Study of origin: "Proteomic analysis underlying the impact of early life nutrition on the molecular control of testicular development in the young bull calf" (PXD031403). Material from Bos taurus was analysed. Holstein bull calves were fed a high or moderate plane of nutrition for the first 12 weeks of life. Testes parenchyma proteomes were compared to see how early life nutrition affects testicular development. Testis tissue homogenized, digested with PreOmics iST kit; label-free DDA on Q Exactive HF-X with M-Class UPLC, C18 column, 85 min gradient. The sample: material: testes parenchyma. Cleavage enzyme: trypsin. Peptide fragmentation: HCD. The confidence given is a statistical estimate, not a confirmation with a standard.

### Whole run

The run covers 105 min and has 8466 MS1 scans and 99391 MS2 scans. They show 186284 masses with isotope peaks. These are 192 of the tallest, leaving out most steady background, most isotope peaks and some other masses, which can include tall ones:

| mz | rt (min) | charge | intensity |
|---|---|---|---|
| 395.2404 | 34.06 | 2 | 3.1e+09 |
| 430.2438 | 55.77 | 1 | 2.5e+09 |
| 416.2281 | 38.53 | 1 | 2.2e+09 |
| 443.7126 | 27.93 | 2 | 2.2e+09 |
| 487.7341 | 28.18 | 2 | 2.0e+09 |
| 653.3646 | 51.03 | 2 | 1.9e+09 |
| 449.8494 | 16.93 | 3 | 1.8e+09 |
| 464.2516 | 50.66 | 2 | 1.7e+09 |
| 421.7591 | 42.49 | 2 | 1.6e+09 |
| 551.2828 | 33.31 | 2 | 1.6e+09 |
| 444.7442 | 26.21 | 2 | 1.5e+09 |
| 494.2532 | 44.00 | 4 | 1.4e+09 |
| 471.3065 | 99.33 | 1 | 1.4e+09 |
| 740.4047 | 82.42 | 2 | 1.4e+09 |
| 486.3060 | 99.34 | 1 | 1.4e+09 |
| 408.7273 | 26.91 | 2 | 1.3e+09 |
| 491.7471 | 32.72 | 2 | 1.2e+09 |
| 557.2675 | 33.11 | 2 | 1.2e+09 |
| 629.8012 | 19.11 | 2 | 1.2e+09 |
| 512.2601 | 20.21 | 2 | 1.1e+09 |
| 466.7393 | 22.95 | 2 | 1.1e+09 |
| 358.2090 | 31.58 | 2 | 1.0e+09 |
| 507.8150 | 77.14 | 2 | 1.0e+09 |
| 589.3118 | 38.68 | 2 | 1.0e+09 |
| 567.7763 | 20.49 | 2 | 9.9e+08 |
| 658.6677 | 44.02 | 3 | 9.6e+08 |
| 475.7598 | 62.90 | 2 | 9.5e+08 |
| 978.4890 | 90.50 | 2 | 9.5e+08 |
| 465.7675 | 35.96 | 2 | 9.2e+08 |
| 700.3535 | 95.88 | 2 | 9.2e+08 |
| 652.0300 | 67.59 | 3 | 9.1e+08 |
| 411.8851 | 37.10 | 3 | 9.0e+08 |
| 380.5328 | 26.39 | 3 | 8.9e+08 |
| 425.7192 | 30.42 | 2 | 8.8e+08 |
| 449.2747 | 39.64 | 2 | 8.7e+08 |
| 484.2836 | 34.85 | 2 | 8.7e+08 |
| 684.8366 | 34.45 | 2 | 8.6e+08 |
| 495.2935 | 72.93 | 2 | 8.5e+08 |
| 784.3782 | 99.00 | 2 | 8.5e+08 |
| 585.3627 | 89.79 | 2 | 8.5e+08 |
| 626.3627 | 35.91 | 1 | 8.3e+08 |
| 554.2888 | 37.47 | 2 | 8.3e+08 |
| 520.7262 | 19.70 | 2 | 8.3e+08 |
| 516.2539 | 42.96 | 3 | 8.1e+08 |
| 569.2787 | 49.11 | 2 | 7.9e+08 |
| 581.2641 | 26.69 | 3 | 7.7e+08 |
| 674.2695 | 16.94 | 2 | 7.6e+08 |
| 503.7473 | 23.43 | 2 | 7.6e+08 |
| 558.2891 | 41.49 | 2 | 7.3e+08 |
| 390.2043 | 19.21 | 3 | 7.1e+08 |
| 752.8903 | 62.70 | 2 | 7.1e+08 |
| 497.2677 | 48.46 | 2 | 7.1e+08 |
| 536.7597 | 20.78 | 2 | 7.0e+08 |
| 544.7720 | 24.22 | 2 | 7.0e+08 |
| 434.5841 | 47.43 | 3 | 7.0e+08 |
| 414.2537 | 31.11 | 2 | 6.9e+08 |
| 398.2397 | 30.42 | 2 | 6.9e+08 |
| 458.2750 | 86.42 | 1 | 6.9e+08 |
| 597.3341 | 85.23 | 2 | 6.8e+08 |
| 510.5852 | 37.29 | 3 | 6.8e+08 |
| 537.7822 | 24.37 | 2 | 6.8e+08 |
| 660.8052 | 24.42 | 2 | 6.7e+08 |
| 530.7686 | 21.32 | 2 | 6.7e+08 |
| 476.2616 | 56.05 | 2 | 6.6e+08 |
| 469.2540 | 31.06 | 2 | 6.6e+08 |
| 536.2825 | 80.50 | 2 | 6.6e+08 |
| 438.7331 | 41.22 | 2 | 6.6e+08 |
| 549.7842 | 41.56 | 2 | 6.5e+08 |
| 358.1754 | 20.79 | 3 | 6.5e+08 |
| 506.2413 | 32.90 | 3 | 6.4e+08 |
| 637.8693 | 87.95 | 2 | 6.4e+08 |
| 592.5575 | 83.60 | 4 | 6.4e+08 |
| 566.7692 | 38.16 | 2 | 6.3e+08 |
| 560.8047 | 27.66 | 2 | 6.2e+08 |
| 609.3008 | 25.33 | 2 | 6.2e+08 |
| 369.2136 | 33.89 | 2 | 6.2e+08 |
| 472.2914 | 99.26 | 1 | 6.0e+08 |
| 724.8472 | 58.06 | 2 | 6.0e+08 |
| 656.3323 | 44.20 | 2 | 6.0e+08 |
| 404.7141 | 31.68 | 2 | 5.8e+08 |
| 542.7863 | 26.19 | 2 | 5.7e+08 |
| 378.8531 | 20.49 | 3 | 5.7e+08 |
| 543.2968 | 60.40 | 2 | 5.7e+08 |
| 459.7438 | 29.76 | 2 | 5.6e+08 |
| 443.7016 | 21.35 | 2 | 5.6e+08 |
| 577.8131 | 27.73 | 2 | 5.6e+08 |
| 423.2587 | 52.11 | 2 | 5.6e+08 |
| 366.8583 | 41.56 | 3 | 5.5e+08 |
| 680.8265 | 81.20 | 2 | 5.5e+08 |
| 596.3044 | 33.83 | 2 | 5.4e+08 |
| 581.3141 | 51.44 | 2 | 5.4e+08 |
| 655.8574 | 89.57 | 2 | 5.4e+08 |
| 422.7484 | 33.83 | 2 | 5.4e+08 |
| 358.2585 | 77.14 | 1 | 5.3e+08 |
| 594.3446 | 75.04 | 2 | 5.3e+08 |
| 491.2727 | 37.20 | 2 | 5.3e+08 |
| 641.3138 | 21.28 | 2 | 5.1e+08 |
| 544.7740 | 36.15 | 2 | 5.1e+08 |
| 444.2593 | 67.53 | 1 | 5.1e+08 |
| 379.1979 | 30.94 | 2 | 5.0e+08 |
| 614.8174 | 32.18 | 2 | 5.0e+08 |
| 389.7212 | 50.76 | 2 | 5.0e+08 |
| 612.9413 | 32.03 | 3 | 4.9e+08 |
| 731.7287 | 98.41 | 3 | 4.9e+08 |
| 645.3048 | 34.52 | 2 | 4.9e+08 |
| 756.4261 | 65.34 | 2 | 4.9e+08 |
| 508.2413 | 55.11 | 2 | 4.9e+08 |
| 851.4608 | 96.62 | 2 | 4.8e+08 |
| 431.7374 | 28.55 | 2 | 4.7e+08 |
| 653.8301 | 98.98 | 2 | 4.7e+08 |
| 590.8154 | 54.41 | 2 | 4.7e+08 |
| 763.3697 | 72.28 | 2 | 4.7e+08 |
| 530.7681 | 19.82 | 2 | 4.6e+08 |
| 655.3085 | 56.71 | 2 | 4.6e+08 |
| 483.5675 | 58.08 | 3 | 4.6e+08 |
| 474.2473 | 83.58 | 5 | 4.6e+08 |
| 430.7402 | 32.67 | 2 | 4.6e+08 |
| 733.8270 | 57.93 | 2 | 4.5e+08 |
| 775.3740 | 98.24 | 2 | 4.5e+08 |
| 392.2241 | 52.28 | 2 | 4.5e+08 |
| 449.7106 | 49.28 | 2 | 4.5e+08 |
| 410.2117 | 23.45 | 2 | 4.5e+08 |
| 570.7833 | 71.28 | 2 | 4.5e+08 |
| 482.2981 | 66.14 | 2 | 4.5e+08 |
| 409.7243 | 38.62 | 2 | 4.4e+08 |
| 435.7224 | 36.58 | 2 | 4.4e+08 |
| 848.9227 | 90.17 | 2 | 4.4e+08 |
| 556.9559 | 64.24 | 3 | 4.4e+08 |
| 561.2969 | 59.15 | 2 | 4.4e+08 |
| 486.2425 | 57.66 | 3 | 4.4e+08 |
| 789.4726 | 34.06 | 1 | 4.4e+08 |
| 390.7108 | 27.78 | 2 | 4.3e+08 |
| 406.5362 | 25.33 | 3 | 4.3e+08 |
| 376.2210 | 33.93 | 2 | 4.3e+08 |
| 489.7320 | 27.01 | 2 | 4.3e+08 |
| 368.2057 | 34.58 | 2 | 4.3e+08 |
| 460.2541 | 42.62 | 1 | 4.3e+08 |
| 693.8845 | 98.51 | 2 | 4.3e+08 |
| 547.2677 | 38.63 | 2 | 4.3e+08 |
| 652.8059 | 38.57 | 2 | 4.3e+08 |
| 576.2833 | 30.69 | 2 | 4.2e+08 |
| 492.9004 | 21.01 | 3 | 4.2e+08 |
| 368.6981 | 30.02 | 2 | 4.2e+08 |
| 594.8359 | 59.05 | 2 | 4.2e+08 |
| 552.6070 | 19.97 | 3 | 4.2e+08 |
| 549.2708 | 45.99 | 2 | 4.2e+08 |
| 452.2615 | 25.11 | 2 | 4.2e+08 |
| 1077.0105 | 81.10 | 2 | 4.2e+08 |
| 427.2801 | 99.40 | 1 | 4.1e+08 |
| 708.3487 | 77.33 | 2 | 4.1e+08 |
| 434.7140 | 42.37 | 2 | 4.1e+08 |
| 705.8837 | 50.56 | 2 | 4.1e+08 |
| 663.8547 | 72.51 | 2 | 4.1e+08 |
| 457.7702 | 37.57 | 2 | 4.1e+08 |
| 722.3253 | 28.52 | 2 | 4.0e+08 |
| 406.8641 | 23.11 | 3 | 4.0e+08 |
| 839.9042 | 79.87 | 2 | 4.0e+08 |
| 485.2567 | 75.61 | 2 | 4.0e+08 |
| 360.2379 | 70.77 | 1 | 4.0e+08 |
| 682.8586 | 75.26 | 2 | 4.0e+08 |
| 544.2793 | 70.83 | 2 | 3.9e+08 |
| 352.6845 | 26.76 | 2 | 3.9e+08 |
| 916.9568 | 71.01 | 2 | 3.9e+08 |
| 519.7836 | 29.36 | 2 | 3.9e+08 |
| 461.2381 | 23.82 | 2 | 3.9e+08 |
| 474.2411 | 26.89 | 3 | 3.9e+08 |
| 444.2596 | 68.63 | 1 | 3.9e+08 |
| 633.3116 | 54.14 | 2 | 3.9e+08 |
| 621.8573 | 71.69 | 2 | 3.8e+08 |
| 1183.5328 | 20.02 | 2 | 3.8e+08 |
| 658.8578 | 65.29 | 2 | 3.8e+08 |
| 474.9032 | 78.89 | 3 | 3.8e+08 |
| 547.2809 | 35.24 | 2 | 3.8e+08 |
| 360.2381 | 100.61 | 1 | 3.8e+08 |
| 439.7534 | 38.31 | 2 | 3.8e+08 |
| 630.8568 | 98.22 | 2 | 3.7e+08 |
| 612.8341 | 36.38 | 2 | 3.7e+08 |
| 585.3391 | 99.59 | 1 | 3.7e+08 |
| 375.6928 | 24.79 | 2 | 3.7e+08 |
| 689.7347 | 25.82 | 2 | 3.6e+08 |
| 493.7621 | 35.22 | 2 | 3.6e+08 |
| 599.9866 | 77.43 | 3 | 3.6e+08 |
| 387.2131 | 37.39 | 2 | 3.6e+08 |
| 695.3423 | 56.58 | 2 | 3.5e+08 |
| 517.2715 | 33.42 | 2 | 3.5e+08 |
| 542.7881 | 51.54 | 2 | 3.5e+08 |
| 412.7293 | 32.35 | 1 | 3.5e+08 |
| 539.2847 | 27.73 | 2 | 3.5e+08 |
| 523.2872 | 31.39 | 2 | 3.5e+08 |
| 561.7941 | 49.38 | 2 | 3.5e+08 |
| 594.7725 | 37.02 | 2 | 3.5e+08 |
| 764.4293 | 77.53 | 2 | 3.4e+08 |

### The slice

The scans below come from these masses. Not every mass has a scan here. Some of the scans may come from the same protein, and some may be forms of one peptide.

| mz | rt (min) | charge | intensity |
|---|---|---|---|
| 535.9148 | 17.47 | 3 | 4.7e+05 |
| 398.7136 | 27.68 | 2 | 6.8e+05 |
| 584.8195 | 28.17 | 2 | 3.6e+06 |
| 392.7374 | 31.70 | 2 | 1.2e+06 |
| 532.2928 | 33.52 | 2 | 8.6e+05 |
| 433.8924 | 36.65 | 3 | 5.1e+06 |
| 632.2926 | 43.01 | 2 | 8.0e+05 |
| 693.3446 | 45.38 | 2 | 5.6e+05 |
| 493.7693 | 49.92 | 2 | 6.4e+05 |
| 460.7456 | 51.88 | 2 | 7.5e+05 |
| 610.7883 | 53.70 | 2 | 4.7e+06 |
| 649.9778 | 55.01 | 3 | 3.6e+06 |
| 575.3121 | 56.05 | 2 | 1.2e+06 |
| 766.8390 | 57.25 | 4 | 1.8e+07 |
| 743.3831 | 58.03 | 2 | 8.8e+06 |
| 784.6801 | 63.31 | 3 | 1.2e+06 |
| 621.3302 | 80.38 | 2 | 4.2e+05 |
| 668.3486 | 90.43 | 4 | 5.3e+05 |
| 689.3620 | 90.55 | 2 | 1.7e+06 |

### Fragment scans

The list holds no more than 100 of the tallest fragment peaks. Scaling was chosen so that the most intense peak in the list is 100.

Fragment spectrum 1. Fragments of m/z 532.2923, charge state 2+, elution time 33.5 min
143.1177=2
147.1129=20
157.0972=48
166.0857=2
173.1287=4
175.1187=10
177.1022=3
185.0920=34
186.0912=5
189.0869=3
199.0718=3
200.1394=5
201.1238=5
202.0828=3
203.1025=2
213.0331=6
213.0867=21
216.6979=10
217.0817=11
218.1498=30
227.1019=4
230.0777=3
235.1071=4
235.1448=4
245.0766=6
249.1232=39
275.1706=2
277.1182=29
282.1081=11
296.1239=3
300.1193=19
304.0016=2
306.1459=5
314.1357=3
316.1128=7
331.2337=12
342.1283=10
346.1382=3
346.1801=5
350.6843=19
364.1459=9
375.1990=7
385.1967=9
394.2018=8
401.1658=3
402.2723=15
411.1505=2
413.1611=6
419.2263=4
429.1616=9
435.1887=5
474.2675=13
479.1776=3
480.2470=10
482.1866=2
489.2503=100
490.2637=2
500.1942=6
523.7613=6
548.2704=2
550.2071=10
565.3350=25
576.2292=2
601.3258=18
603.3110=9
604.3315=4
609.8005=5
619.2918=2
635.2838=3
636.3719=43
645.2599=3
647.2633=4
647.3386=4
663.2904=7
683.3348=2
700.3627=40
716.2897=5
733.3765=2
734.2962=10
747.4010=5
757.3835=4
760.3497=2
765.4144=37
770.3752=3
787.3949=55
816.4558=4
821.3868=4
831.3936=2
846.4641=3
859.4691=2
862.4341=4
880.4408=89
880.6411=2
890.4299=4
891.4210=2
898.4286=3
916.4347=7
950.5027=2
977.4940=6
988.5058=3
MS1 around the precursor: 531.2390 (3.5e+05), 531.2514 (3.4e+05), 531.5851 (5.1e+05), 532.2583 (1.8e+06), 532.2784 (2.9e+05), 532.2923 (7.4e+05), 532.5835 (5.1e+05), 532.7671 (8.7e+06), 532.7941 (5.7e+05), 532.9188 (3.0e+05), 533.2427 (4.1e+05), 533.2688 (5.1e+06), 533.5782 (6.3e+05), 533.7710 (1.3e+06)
Proposed sequence: LSYVPQTQK
Reliability: good
Labelled peaks:
| m/z | ion |
|---|---|
| 147.1129 | y1 |
| 173.1287 | a2 |
| 201.1238 | b2 |
| 275.1706 | y2 |
| 346.1801 | b3-H2O |
| 601.3258 | y5 |
| 950.5027 | y8 |
Probable second peptide in the scan: SPDEAYAIAK (2+, m/z 532.77): b2 185.0920, y2 218.1498, b3 300.1193, y3 331.2337, y4 402.2723, b4 429.1616, y5 565.3350, y6 636.3719, b7 734.2962, y7 765.4144, y8 880.4408, y9 977.4940

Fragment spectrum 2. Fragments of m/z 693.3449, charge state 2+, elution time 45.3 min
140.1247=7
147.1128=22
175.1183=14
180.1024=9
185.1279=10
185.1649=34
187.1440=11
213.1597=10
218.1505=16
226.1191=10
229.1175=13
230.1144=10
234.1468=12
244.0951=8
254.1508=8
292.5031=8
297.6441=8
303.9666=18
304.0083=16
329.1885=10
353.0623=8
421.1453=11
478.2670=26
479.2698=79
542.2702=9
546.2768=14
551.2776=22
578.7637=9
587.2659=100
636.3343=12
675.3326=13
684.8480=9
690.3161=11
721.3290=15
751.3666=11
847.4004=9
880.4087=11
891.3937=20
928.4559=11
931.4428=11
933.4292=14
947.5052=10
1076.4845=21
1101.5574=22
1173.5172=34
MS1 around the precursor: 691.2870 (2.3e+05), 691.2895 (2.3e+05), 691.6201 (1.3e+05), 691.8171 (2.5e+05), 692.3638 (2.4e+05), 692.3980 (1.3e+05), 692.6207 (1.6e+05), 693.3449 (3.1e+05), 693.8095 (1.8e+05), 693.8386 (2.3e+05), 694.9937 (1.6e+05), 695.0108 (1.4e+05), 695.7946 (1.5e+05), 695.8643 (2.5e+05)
Proposed sequence: VLPGQSEEWNAR
Reliability: firm
Labelled peaks:
| m/z | ion |
|---|---|
| 175.1183 | y1 |
| 185.1649 | a2 |
| 213.1597 | b2 |
| 478.2670 | b5-NH3 |
| 546.2768 | y4 |
| 587.2659 | y10^2 |
| 891.3937 | y7 |
| 1076.4845 | y9 |
| 1173.5172 | y10 |

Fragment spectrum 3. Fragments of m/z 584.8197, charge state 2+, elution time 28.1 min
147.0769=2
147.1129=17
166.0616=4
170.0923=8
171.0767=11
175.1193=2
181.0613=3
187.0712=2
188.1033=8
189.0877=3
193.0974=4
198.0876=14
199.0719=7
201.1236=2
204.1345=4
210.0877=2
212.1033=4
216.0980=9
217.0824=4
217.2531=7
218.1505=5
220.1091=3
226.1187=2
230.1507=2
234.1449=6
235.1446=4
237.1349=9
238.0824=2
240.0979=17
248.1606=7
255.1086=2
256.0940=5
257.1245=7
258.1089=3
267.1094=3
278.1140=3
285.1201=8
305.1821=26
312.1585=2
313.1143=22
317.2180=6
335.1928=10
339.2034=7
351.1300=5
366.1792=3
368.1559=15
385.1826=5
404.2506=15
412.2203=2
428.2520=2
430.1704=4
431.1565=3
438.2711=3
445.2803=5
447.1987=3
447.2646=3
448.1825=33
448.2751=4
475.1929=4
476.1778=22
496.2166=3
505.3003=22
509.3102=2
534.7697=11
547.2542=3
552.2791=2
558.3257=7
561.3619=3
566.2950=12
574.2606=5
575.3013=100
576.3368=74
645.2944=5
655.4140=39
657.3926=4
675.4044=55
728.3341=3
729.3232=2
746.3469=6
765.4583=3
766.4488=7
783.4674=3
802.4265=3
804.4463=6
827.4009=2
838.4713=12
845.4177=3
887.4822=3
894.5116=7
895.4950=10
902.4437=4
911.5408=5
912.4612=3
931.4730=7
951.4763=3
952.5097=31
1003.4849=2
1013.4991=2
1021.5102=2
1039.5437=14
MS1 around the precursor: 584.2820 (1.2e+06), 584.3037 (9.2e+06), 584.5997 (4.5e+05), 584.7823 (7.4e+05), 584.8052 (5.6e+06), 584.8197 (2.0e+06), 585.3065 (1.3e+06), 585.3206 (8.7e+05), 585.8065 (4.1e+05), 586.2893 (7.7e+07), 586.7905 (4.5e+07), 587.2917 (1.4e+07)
Proposed sequence: EQQQPLQVAK
Reliability: firm
Labelled peaks:
| m/z | ion |
|---|---|
| 147.1129 | y1 |
| 201.1236 | y2-NH3 |
| 218.1505 | y2 |
| 240.0979 | b2-H2O |
| 258.1089 | b2 |
| 317.2180 | y3 |
| 368.1559 | b3-H2O |
| 428.2520 | y4-NH3 |
| 445.2803 | y4 |
| 496.2166 | b4-H2O |
| 655.4140 | y6 |
| 766.4488 | y7-NH3 |
| 783.4674 | y7 |
| 894.5116 | y8-NH3 |
| 911.5408 | y8 |
| 951.4763 | b8 |
Probable second peptide in the scan: QSGGYVATVGTK (2+, m/z 584.30): b2 216.0980, y2 248.1606, y3 305.1821, y4 404.2506, y5 505.3003, y6 576.3368, y7 675.4044, y8 838.4713, y9 895.4950, y10 952.5097, y11 1039.5437

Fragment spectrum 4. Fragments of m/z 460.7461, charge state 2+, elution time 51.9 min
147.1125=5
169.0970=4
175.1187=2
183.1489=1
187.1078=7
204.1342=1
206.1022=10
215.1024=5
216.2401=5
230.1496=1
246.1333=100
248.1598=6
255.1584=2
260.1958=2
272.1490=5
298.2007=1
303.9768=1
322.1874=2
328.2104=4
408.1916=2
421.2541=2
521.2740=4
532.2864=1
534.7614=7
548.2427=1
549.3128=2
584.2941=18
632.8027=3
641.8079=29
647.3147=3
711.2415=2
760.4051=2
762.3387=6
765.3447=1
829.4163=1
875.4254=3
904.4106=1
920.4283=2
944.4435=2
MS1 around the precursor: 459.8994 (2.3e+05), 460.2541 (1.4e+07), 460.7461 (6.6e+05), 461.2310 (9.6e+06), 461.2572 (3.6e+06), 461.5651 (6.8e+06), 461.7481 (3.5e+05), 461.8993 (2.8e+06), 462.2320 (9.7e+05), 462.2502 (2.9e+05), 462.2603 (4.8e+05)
Proposed sequence: EELQVFR
Reliability: fair
Labelled peaks:
| m/z | ion |
|---|---|
| 175.1187 | y1 |
| 322.1874 | y2 |
| 421.2541 | y3 |
| 532.2864 | y4-NH3 |
| 549.3128 | y4 |

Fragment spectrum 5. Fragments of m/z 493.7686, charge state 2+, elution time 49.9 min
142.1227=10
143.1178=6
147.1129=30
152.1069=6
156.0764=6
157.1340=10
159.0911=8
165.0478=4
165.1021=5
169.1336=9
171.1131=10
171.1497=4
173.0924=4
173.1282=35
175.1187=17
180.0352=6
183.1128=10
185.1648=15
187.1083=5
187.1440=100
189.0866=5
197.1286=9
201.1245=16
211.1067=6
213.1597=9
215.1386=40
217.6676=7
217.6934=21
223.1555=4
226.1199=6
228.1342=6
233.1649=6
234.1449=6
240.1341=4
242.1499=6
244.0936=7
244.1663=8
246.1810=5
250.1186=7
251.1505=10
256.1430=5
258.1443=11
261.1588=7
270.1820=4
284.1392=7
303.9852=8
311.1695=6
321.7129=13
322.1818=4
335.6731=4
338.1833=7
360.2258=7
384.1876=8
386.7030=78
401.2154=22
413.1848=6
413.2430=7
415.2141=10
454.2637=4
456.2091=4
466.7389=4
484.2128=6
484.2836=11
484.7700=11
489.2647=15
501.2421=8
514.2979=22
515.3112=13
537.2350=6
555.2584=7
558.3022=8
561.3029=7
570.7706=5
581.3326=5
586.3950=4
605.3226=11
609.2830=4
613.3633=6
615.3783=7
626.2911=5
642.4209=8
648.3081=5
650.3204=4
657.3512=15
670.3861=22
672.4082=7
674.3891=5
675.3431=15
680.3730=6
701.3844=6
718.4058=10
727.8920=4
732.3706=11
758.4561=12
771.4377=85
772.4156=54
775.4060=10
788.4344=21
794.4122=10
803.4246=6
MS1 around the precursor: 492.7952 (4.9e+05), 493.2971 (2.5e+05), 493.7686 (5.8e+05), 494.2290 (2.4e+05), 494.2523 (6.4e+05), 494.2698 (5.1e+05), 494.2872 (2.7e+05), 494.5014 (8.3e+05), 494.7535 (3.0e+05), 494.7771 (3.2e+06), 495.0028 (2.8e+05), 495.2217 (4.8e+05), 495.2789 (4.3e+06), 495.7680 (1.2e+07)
Proposed sequence: LTPWEAAAK
Reliability: firm
Labelled peaks:
| m/z | ion |
|---|---|
| 147.1129 | y1 |
| 159.0911 | W immonium |
| 187.1440 | a2 |
| 197.1286 | b2-H2O |
| 201.1245 | y2-NH3 |
| 215.1386 | b2 |
| 338.1833 | y6^2 |
| 360.2258 | y4 |
| 386.7030 | y7^2 |
| 413.1848 | internal PWE |
| 484.7700 | prec-H2O^2 |
| 489.2647 | y5 |
| 555.2584 | internal PWEAA |
| 626.2911 | internal PWEAAA |
| 675.3431 | y6 |
Probable second peptide in the scan: TLTGVLPER (2+, m/z 493.29): y1 175.1187, y3 401.2154, y4 514.2979, y5 613.3633, y6 670.3861, y7 771.4377

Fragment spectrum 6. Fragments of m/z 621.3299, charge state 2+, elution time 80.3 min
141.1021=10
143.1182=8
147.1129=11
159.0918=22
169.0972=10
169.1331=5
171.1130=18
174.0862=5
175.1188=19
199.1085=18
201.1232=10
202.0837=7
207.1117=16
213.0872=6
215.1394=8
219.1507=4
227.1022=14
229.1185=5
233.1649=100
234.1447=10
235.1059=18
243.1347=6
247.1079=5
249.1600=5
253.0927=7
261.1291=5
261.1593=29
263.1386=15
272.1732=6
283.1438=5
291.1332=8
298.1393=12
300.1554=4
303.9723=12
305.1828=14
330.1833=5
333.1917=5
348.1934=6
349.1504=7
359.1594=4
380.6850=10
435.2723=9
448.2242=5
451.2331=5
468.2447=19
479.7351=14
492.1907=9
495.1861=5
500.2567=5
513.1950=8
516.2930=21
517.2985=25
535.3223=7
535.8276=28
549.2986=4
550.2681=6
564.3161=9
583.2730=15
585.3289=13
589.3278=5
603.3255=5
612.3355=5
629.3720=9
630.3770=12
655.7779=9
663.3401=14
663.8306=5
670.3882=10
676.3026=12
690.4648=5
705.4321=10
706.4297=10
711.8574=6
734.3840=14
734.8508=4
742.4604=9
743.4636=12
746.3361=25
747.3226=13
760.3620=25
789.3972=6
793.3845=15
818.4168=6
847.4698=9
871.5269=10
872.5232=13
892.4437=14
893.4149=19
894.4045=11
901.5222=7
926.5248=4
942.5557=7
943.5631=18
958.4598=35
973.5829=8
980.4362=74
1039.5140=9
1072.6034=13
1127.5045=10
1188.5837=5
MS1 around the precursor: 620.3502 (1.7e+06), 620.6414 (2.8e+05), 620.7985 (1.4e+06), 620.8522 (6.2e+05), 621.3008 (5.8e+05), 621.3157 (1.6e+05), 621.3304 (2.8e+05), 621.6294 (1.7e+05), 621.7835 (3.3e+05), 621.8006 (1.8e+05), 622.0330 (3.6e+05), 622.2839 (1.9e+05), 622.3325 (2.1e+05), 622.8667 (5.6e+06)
Proposed sequence: GLLPTPDEFPR
Reliability: good
Labelled peaks:
| m/z | ion |
|---|---|
| 143.1182 | a2 |
| 171.1130 | b2 |
| 175.1188 | y1 |
| 272.1732 | y2 |
| 380.6850 | y6^2 |
| 479.7351 | y8^2 |
| 760.3620 | y6 |
| 958.4598 | y8 |

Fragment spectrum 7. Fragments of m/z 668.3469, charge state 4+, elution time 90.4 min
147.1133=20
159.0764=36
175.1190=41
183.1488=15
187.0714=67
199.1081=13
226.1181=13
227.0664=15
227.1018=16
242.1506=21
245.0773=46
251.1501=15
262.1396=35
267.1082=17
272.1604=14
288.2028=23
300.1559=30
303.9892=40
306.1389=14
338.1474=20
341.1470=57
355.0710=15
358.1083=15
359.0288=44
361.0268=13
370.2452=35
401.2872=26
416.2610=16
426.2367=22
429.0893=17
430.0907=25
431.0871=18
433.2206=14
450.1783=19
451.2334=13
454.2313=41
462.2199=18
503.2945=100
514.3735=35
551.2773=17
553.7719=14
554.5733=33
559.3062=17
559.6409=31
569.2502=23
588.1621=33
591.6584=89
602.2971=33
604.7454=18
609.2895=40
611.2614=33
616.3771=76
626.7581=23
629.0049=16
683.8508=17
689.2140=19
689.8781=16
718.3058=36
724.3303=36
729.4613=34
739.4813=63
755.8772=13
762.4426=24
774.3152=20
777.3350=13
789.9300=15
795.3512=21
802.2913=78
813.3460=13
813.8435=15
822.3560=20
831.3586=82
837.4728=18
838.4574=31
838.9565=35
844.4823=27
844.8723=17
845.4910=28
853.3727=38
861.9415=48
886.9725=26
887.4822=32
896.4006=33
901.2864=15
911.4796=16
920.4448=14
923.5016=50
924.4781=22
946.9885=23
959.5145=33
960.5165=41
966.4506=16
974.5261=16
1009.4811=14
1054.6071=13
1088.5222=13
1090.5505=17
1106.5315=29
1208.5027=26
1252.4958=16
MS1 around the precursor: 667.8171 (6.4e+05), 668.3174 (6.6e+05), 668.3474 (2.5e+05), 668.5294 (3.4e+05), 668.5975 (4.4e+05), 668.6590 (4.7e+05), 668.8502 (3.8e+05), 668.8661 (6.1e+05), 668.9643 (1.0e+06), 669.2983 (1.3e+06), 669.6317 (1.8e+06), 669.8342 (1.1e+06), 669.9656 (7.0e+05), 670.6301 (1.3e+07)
Proposed sequence: EHALC[+57.0215]LTGDGLAHLQAEDPQLLLR
Reliability: firm
Labelled peaks:
| m/z | ion |
|---|---|
| 175.1190 | y1 |
| 226.1181 | b4^2 |
| 267.1082 | b2 |
| 288.2028 | y2 |
| 306.1389 | b5^2 |
| 338.1474 | b3 |
| 370.2452 | y6^2 |
| 401.2872 | y3 |
| 433.2206 | b4-H2O |
| 451.2334 | b4 |
| 514.3735 | y4 |
| 611.2614 | b5 |
| 724.3303 | b6 |
| 739.4813 | y6 |
| 837.4728 | y15^2 |
| 923.5016 | y17^2 |
| 966.4506 | b18^2 |
| 1054.6071 | y9 |
Probable second peptide in the scan: EDMDDLLSQLR (2+, m/z 667.82): b2 245.0773, y3 416.2610, y4 503.2945, y5 616.3771, y6 729.4613, y8 959.5145, y9 1090.5505

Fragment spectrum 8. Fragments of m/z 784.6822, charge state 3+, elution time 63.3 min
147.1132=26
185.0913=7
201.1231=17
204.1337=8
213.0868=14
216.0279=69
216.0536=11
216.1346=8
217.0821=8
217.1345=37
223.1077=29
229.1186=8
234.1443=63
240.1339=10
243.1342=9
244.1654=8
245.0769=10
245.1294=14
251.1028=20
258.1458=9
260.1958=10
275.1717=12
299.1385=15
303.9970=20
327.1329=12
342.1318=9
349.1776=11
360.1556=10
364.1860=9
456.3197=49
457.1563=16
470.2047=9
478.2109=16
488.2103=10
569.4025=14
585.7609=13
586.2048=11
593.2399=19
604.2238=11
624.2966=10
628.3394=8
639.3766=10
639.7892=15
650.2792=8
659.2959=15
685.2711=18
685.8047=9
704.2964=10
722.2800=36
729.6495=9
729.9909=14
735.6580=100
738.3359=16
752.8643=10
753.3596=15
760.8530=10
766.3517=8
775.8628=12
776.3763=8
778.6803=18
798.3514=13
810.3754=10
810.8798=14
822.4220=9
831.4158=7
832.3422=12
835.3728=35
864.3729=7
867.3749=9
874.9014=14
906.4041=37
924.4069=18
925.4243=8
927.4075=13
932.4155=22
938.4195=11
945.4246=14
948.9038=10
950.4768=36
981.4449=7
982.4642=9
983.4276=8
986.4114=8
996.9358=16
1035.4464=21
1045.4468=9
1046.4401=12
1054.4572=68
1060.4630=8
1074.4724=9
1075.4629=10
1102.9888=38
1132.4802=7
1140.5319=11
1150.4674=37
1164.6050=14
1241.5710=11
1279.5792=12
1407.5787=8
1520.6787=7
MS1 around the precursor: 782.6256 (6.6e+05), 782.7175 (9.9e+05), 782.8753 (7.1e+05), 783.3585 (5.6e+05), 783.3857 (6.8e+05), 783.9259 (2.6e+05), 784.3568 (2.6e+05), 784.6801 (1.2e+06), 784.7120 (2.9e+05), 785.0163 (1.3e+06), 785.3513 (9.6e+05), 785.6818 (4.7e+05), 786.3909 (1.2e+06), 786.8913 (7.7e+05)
Proposed sequence: FPDEDEVLEKDEALEDEDSK
Reliability: firm
Labelled peaks:
| m/z | ion |
|---|---|
| 147.1132 | y1 |
| 185.0913 | internal PD-CO |
| 201.1231 | internal EV-CO |
| 213.0868 | internal PD |
| 216.1346 | y2-H2O |
| 217.0821 | internal DE-CO |
| 217.1345 | a2 |
| 229.1186 | internal EV |
| 234.1443 | y2 |
| 240.1339 | internal EK-H2O |
| 243.1342 | internal LE |
| 245.0769 | internal DE |
| 245.1294 | b2 |
| 258.1458 | internal EK |
| 342.1318 | internal PDE |
| 349.1776 | y3 |
| 360.1556 | b3 |
| 457.1563 | internal PDED |
| 478.2109 | y4 |
| 586.2048 | b5-H2O |
| 593.2399 | y5 |
| 604.2238 | b5 |
| 639.7892 | y11^2 |
| 650.2792 | b11-H2O^2 |
| 659.2959 | b11^2 |
| 685.2711 | internal PDEDEV |
| 704.2964 | y12^2 |
| 722.2800 | y6 |
| 735.6580 | y19^3 |
| 760.8530 | y13^2 |
| 778.6803 | prec-H2O^3 |
| 810.3754 | y14^2 |
| 810.8798 | y14^2 M+1 |
| 832.3422 | b7 |
| 835.3728 | y7 |
| 874.9014 | y15^2 |
| 906.4041 | y8 |
| 927.4075 | b8-H2O |
| 932.4155 | y16^2 |
| 945.4246 | b8 |
| 996.9358 | y17^2 |
| 1035.4464 | y9 |
| 1045.4468 | y18-H2O^2 |
| 1054.4572 | y18^2 |
| 1074.4724 | b9 |
| 1102.9888 | y19^2 |
| 1132.4802 | y10-H2O |
| 1150.4674 | y10 |
| 1520.6787 | y13 |

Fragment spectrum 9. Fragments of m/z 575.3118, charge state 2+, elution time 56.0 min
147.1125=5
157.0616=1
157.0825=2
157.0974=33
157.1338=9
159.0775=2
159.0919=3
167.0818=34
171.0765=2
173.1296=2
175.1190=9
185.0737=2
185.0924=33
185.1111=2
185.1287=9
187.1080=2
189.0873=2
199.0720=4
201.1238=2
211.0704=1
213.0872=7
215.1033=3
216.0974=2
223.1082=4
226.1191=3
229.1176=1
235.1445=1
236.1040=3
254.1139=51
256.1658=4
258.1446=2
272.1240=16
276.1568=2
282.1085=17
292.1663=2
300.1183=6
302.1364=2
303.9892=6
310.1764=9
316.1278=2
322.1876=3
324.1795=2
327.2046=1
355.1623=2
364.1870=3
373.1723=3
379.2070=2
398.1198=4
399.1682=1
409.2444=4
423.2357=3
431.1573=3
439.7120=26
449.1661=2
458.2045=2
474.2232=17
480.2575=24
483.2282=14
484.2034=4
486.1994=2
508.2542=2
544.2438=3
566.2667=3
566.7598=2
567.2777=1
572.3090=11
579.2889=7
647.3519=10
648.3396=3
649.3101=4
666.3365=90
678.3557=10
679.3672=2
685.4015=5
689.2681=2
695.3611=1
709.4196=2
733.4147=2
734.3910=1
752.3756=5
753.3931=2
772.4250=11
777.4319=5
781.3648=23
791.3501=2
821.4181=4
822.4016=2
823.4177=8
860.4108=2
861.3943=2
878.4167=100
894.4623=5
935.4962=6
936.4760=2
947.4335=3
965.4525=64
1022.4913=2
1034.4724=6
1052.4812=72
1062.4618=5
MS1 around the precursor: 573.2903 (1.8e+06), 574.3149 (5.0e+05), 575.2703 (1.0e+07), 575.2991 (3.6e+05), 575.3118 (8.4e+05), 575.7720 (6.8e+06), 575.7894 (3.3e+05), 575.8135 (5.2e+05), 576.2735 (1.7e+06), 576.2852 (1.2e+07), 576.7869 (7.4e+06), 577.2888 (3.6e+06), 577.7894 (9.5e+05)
Proposed sequence: no reliable match
Part of the spectrum fits: VDSAVVAEFGR (2+, m/z 575.30): y1 175.1190, b2 215.1033, b3 302.1364, b4 373.1723, y3 379.2070, y4 508.2542, y5 579.2889, y6 678.3557, y9 935.4962

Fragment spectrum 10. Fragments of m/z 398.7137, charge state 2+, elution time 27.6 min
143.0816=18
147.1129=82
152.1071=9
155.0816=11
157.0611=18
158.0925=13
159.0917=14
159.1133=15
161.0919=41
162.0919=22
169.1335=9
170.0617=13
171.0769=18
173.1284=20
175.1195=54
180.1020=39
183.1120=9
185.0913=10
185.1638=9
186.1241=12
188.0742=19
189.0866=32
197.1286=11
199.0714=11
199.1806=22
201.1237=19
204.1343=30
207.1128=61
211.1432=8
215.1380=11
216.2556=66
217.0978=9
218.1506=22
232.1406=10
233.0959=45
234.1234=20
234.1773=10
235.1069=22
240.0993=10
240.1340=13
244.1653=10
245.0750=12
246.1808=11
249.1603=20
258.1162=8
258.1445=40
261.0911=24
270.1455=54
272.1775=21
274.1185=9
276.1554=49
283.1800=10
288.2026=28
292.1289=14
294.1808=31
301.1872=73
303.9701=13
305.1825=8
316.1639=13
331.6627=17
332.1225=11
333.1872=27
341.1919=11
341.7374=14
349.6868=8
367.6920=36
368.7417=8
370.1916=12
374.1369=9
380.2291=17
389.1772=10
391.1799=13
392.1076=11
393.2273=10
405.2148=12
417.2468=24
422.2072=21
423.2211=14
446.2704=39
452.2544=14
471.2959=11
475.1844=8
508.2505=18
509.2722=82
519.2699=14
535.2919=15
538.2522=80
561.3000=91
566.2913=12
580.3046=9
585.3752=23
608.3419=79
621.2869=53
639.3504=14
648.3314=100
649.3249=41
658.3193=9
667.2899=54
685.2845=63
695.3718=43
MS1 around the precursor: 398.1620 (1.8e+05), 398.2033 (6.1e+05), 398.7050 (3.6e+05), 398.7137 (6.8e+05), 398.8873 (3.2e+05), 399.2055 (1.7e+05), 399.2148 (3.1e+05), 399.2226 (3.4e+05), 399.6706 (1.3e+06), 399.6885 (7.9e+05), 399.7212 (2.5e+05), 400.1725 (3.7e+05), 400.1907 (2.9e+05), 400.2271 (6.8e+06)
Proposed sequence: TSVGSFAK
Reliability: good
Labelled peaks:
| m/z | ion |
|---|---|
| 147.1129 | y1 |
| 161.0919 | a2 |
| 171.0769 | b2-H2O |
| 189.0866 | b2 |
| 201.1237 | y2-NH3 |
| 218.1506 | y2 |
| 270.1455 | b3-H2O |
| 452.2544 | y4 |
| 509.2722 | y5 |
| 608.3419 | y6 |
| 695.3718 | y7 |

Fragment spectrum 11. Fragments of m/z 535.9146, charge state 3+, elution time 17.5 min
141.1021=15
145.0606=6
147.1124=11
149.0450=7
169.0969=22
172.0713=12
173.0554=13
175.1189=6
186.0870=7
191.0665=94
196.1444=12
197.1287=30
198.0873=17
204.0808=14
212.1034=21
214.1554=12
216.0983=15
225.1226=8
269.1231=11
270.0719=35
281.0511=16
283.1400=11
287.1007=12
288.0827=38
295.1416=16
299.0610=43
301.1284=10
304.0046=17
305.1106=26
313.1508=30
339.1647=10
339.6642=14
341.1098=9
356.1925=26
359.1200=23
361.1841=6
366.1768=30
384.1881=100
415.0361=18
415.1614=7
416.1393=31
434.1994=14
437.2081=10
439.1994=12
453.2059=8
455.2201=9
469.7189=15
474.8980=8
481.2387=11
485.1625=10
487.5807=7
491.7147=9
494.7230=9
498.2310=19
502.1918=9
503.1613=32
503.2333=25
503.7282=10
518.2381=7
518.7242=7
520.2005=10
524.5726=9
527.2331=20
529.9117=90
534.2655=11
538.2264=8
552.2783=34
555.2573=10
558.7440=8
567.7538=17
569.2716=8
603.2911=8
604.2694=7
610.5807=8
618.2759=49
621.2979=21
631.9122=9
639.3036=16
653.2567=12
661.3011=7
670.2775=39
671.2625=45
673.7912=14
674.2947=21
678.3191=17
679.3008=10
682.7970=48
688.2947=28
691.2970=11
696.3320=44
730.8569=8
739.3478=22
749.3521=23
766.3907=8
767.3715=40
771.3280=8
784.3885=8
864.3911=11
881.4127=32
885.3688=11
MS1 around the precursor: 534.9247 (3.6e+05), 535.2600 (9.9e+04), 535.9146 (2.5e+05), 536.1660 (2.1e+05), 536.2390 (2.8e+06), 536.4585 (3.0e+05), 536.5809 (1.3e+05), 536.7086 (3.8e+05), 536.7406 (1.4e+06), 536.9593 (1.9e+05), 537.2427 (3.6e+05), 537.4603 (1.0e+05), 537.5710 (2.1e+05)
Proposed sequence: QLETEQREEQC[+57.0215]R
Reliability: firm
Labelled peaks:
| m/z | ion |
|---|---|
| 175.1189 | y1 |
| 214.1554 | a2 |
| 225.1226 | b2-NH3 |
| 439.1994 | y6^2 |
| 455.2201 | b4-NH3 |
| 494.7230 | y7-NH3^2 |
| 503.2333 | y7^2 |
| 529.9117 | prec-H2O^3 |
| 558.7440 | y8-H2O^2 |
| 567.7538 | y8^2 |
| 618.2759 | y9^2 |
| 673.7912 | y10-H2O^2 |
| 674.2947 | y10-NH3^2 |
| 682.7970 | y10^2 |
| 739.3478 | y11^2 |

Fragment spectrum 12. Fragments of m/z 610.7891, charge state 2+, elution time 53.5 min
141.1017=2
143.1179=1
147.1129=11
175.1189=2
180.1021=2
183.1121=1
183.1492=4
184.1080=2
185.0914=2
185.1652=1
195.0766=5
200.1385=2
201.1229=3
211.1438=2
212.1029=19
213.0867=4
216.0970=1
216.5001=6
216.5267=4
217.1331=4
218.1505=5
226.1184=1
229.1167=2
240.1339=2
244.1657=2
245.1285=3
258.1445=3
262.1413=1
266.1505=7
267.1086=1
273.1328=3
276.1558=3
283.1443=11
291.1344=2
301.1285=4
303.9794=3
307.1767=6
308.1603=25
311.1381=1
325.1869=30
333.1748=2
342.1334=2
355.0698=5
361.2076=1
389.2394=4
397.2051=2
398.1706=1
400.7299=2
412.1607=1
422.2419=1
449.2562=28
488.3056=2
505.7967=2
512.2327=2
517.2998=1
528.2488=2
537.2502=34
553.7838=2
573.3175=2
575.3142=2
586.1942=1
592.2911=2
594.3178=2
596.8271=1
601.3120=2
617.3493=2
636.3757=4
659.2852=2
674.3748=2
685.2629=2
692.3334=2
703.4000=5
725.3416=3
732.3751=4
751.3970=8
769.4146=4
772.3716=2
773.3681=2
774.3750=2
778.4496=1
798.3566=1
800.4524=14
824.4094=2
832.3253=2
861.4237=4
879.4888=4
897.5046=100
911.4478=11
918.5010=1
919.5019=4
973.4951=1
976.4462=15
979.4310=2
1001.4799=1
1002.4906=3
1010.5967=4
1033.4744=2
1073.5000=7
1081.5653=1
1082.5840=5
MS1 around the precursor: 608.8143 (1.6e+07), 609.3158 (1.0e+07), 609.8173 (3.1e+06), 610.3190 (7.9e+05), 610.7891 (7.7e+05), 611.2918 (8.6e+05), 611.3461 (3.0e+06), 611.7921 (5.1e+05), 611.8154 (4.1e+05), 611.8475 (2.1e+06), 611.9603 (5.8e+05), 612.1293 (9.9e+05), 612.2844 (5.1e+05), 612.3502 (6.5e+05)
Against scan 8, the neutral mass is about 1131.46 Da lighter. Shared peaks include that scan's b2 and y1. Moved by the same mass, divided by the ion's charge: scan 8's y19^2 to 537.2502 (y9^2 here).
Proposed sequence: FPDEDEVLEK
Reliability: firm
Labelled peaks:
| m/z | ion |
|---|---|
| 147.1129 | y1 |
| 217.1331 | a2 |
| 245.1285 | b2 |
| 258.1445 | y2-H2O |
| 276.1558 | y2 |
| 389.2394 | y3 |
| 488.3056 | y4 |
| 528.2488 | y9-H2O^2 |
| 537.2502 | y9^2 |
| 617.3493 | y5 |
| 732.3751 | y6 |
| 861.4237 | y7 |
| 976.4462 | y8 |
| 1073.5000 | y9 |
Probable second peptide in the scan: NPLPPSVGVVDK (2+, m/z 611.35): b2 212.1029, y2 262.1413, b3 325.1869, y3 361.2076, b4 422.2419, y5 517.2998, y7 703.4000, y8 800.4524, y9 897.5046

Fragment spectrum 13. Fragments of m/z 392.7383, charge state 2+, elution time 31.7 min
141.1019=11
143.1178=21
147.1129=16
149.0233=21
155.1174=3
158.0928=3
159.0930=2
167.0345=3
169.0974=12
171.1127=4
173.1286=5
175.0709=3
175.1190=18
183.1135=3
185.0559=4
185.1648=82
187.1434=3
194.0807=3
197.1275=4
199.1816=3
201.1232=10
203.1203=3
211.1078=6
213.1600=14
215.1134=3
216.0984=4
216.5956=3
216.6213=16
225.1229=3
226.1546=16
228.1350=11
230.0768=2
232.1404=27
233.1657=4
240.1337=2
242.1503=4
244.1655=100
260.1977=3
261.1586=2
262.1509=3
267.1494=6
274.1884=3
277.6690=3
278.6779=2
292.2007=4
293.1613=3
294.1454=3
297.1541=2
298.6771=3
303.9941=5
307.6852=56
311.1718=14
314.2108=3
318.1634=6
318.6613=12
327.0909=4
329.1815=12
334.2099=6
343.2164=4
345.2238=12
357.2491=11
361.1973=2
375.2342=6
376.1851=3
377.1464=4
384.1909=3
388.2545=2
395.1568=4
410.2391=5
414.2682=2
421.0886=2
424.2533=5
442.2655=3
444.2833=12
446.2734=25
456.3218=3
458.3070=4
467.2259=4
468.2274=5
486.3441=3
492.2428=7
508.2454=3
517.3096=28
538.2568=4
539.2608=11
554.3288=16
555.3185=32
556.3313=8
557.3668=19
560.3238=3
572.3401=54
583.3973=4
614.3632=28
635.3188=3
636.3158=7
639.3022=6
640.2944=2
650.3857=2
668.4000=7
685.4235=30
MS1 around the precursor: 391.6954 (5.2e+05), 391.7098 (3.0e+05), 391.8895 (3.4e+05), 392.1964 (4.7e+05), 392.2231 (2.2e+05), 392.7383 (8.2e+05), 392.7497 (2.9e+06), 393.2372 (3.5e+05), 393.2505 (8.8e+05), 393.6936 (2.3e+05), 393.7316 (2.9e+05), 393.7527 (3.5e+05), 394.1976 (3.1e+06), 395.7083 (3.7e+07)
Proposed sequence: GLPAATVR
Reliability: firm
Labelled peaks:
| m/z | ion |
|---|---|
| 143.1178 | a2 |
| 158.0928 | y1-NH3 |
| 171.1127 | b2 |
| 175.1190 | y1 |
| 274.1884 | y2 |
| 298.6771 | y6-H2O^2 |
| 307.6852 | y6^2 |
| 375.2342 | y3 |
| 410.2391 | b5 |
| 446.2734 | y4 |
| 517.3096 | y5 |
| 614.3632 | y6 |

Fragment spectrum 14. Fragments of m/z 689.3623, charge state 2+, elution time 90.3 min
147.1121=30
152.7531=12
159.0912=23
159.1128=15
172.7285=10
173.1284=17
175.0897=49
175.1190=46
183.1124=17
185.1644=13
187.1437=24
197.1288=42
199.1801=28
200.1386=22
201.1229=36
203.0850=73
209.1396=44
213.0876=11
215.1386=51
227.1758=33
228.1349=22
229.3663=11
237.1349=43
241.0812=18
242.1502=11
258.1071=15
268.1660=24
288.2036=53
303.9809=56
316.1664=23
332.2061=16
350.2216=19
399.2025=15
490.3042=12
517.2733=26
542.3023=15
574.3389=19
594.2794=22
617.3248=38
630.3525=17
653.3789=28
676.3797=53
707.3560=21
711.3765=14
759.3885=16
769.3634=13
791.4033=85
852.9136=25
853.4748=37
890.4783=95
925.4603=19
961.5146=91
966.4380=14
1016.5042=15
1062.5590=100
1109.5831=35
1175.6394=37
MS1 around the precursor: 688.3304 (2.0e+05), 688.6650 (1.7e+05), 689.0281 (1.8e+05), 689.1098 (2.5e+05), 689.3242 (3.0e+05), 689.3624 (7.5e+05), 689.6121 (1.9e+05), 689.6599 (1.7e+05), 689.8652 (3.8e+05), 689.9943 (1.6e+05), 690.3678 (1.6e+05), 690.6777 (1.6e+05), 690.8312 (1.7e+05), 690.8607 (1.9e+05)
Proposed sequence: AMLTAVDWTLTR
Reliability: firm
Labelled peaks:
| m/z | ion |
|---|---|
| 159.0912 | W immonium |
| 175.0897 | a2 |
| 175.1190 | y1 |
| 203.0850 | b2 |
| 316.1664 | b3 |
| 399.2025 | b4-H2O |
| 490.3042 | y4 |
| 676.3797 | y5 |
| 791.4033 | y6 |
| 890.4783 | y7 |
| 961.5146 | y8 |
| 1062.5590 | y9 |
| 1175.6394 | y10 |

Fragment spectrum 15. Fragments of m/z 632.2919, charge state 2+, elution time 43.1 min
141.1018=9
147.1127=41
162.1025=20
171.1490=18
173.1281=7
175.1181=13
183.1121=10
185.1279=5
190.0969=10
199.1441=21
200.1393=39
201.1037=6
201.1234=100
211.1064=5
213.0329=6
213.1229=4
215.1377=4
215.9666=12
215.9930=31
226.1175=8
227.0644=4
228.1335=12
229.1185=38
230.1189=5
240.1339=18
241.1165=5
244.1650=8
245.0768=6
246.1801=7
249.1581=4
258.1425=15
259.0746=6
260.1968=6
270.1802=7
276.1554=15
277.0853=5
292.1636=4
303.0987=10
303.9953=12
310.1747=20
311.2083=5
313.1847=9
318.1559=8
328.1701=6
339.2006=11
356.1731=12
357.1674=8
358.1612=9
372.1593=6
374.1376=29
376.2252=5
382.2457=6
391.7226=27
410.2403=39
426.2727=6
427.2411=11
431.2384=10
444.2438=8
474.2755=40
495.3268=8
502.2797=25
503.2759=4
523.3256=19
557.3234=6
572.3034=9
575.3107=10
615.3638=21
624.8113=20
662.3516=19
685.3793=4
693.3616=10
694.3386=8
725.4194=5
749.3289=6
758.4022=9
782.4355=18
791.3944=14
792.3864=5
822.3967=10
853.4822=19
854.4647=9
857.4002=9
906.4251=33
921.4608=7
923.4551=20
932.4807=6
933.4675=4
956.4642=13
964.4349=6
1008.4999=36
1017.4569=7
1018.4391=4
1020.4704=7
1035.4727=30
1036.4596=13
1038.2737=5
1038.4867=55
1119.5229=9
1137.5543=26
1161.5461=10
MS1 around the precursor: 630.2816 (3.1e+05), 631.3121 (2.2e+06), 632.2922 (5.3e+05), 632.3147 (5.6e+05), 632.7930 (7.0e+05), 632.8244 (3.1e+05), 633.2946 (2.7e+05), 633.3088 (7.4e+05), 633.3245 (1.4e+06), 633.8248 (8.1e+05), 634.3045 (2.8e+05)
Proposed sequence: DLEDESTPMVK
Reliability: firm
Labelled peaks:
| m/z | ion |
|---|---|
| 147.1127 | y1 |
| 201.1234 | a2 |
| 211.1064 | b2-H2O |
| 229.1185 | b2 |
| 246.1801 | y2 |
| 328.1701 | internal PMV |
| 358.1612 | b3 |
| 474.2755 | y4 |
| 662.3516 | y6 |
| 791.3944 | y7 |
| 906.4251 | y8 |
| 1017.4569 | y9-H2O |
| 1018.4391 | y9-NH3 |
| 1035.4727 | y9 |

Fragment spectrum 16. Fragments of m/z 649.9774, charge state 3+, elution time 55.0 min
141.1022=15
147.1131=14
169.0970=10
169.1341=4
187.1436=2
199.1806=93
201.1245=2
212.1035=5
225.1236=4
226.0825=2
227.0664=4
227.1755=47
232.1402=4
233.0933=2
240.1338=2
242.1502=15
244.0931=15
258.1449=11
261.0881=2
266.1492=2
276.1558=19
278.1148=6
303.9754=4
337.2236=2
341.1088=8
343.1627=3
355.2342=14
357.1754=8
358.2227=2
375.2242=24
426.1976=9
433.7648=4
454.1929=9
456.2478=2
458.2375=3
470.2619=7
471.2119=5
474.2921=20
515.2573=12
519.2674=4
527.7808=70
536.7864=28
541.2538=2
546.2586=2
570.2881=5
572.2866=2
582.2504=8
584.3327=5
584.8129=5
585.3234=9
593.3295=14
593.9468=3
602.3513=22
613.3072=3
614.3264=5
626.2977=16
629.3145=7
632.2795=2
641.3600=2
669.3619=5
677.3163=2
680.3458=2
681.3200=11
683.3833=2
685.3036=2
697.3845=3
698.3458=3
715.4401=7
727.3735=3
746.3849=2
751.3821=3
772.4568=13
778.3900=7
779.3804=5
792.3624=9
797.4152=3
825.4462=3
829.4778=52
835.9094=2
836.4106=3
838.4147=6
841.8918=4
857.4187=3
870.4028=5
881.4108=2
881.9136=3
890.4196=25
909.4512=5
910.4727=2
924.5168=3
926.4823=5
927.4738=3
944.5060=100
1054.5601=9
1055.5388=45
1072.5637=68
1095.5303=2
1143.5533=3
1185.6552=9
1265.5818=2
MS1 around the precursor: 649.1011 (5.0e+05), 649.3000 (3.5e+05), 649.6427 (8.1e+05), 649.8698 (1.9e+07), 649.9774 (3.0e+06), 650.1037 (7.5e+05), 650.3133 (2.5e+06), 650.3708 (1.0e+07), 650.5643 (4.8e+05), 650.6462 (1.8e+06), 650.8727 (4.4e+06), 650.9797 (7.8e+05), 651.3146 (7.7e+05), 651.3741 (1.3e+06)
Proposed sequence: APPVTEEEWASHVGPEGR
Reliability: good
Labelled peaks:
| m/z | ion |
|---|---|
| 141.1022 | a2 |
| 169.0970 | b2 |
| 232.1402 | y2 |
| 266.1492 | b3 |
| 458.2375 | y4 |
| 515.2573 | y5 |
| 593.9468 | y16^3 |
| 614.3264 | y6 |
| 626.2977 | y17^3 |
| 677.3163 | y12^2 |
| 751.3821 | y7 |
| 792.3624 | y14^2 |
| 838.4147 | y8 |
| 841.8918 | y15^2 |
| 881.4108 | y16-H2O^2 |
| 881.9136 | y16-NH3^2 |
| 890.4196 | y16^2 |
| 909.4512 | y9 |
| 1095.5303 | y10 |
Probable second peptide in the scan: ILQDGGLQVVEK (2+, m/z 649.87): y1 147.1131, b2 227.1755, y2 276.1558, b3 355.2342, y3 375.2242, b4 470.2619, y4 474.2921, y5 602.3513, b7 697.3845, y7 772.4568, b8 825.4462, y8 829.4778, b9 924.5168, y9 944.5060, y10 1072.5637

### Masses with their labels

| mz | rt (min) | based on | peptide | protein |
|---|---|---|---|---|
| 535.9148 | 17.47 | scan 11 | QLETEQREEQC[+57.0215]R | PDCL |
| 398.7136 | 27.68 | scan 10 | TSVGSFAK | SYNPO2 |
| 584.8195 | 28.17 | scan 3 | EQQQPLQVAK | SYNPO2 |
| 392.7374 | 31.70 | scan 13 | GLPAATVR | PSAP |
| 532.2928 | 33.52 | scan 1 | LSYVPQTQK | SYNPO2 |
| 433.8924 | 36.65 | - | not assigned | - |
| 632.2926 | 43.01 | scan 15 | DLEDESTPMVK | ATP13A1 |
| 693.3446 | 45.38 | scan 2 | VLPGQSEEWNAR | SYNPO2 |
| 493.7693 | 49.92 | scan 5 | LTPWEAAAK | SYNPO2 |
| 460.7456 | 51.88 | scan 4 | EELQVFR (uncertain) | WDR33, if the peptide is right |
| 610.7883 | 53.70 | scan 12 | FPDEDEVLEK | EIF2S2 |
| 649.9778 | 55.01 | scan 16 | APPVTEEEWASHVGPEGR | TBC1D17 |
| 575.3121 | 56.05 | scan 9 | not assigned | - |
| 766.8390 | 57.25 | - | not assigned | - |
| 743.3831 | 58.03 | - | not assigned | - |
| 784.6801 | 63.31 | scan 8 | FPDEDEVLEKDEALEDEDSK | EIF2S2 |
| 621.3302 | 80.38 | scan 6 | GLLPTPDEFPR | WDR33 |
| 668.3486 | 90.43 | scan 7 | EHALC[+57.0215]LTGDGLAHLQAEDPQLLLR | ATP13A1 |
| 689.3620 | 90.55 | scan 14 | AMLTAVDWTLTR | ATP13A1 |

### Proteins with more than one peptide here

- Scans 1, 2, 3, 5 and 10: 5 peptides of Synaptopodin-2 (SYNPO2, A0AAA9SG98). These scans cover residues 26-35, 1127-1135 and 1166-1194 of its 1260 residues.
- Scans 7, 14 and 15: 3 peptides of Endoplasmic reticulum transmembrane helix translocase (ATP13A1, F1MYA8). These scans cover residues 588-599, 801-824 and 935-945 of its 1199 residues.
- Scans 8 and 12: 2 peptides of Eukaryotic translation initiation factor 2 subunit 2 (EIF2S2, Q5E9D0). These scans cover residues 133-152 of its 333 residues.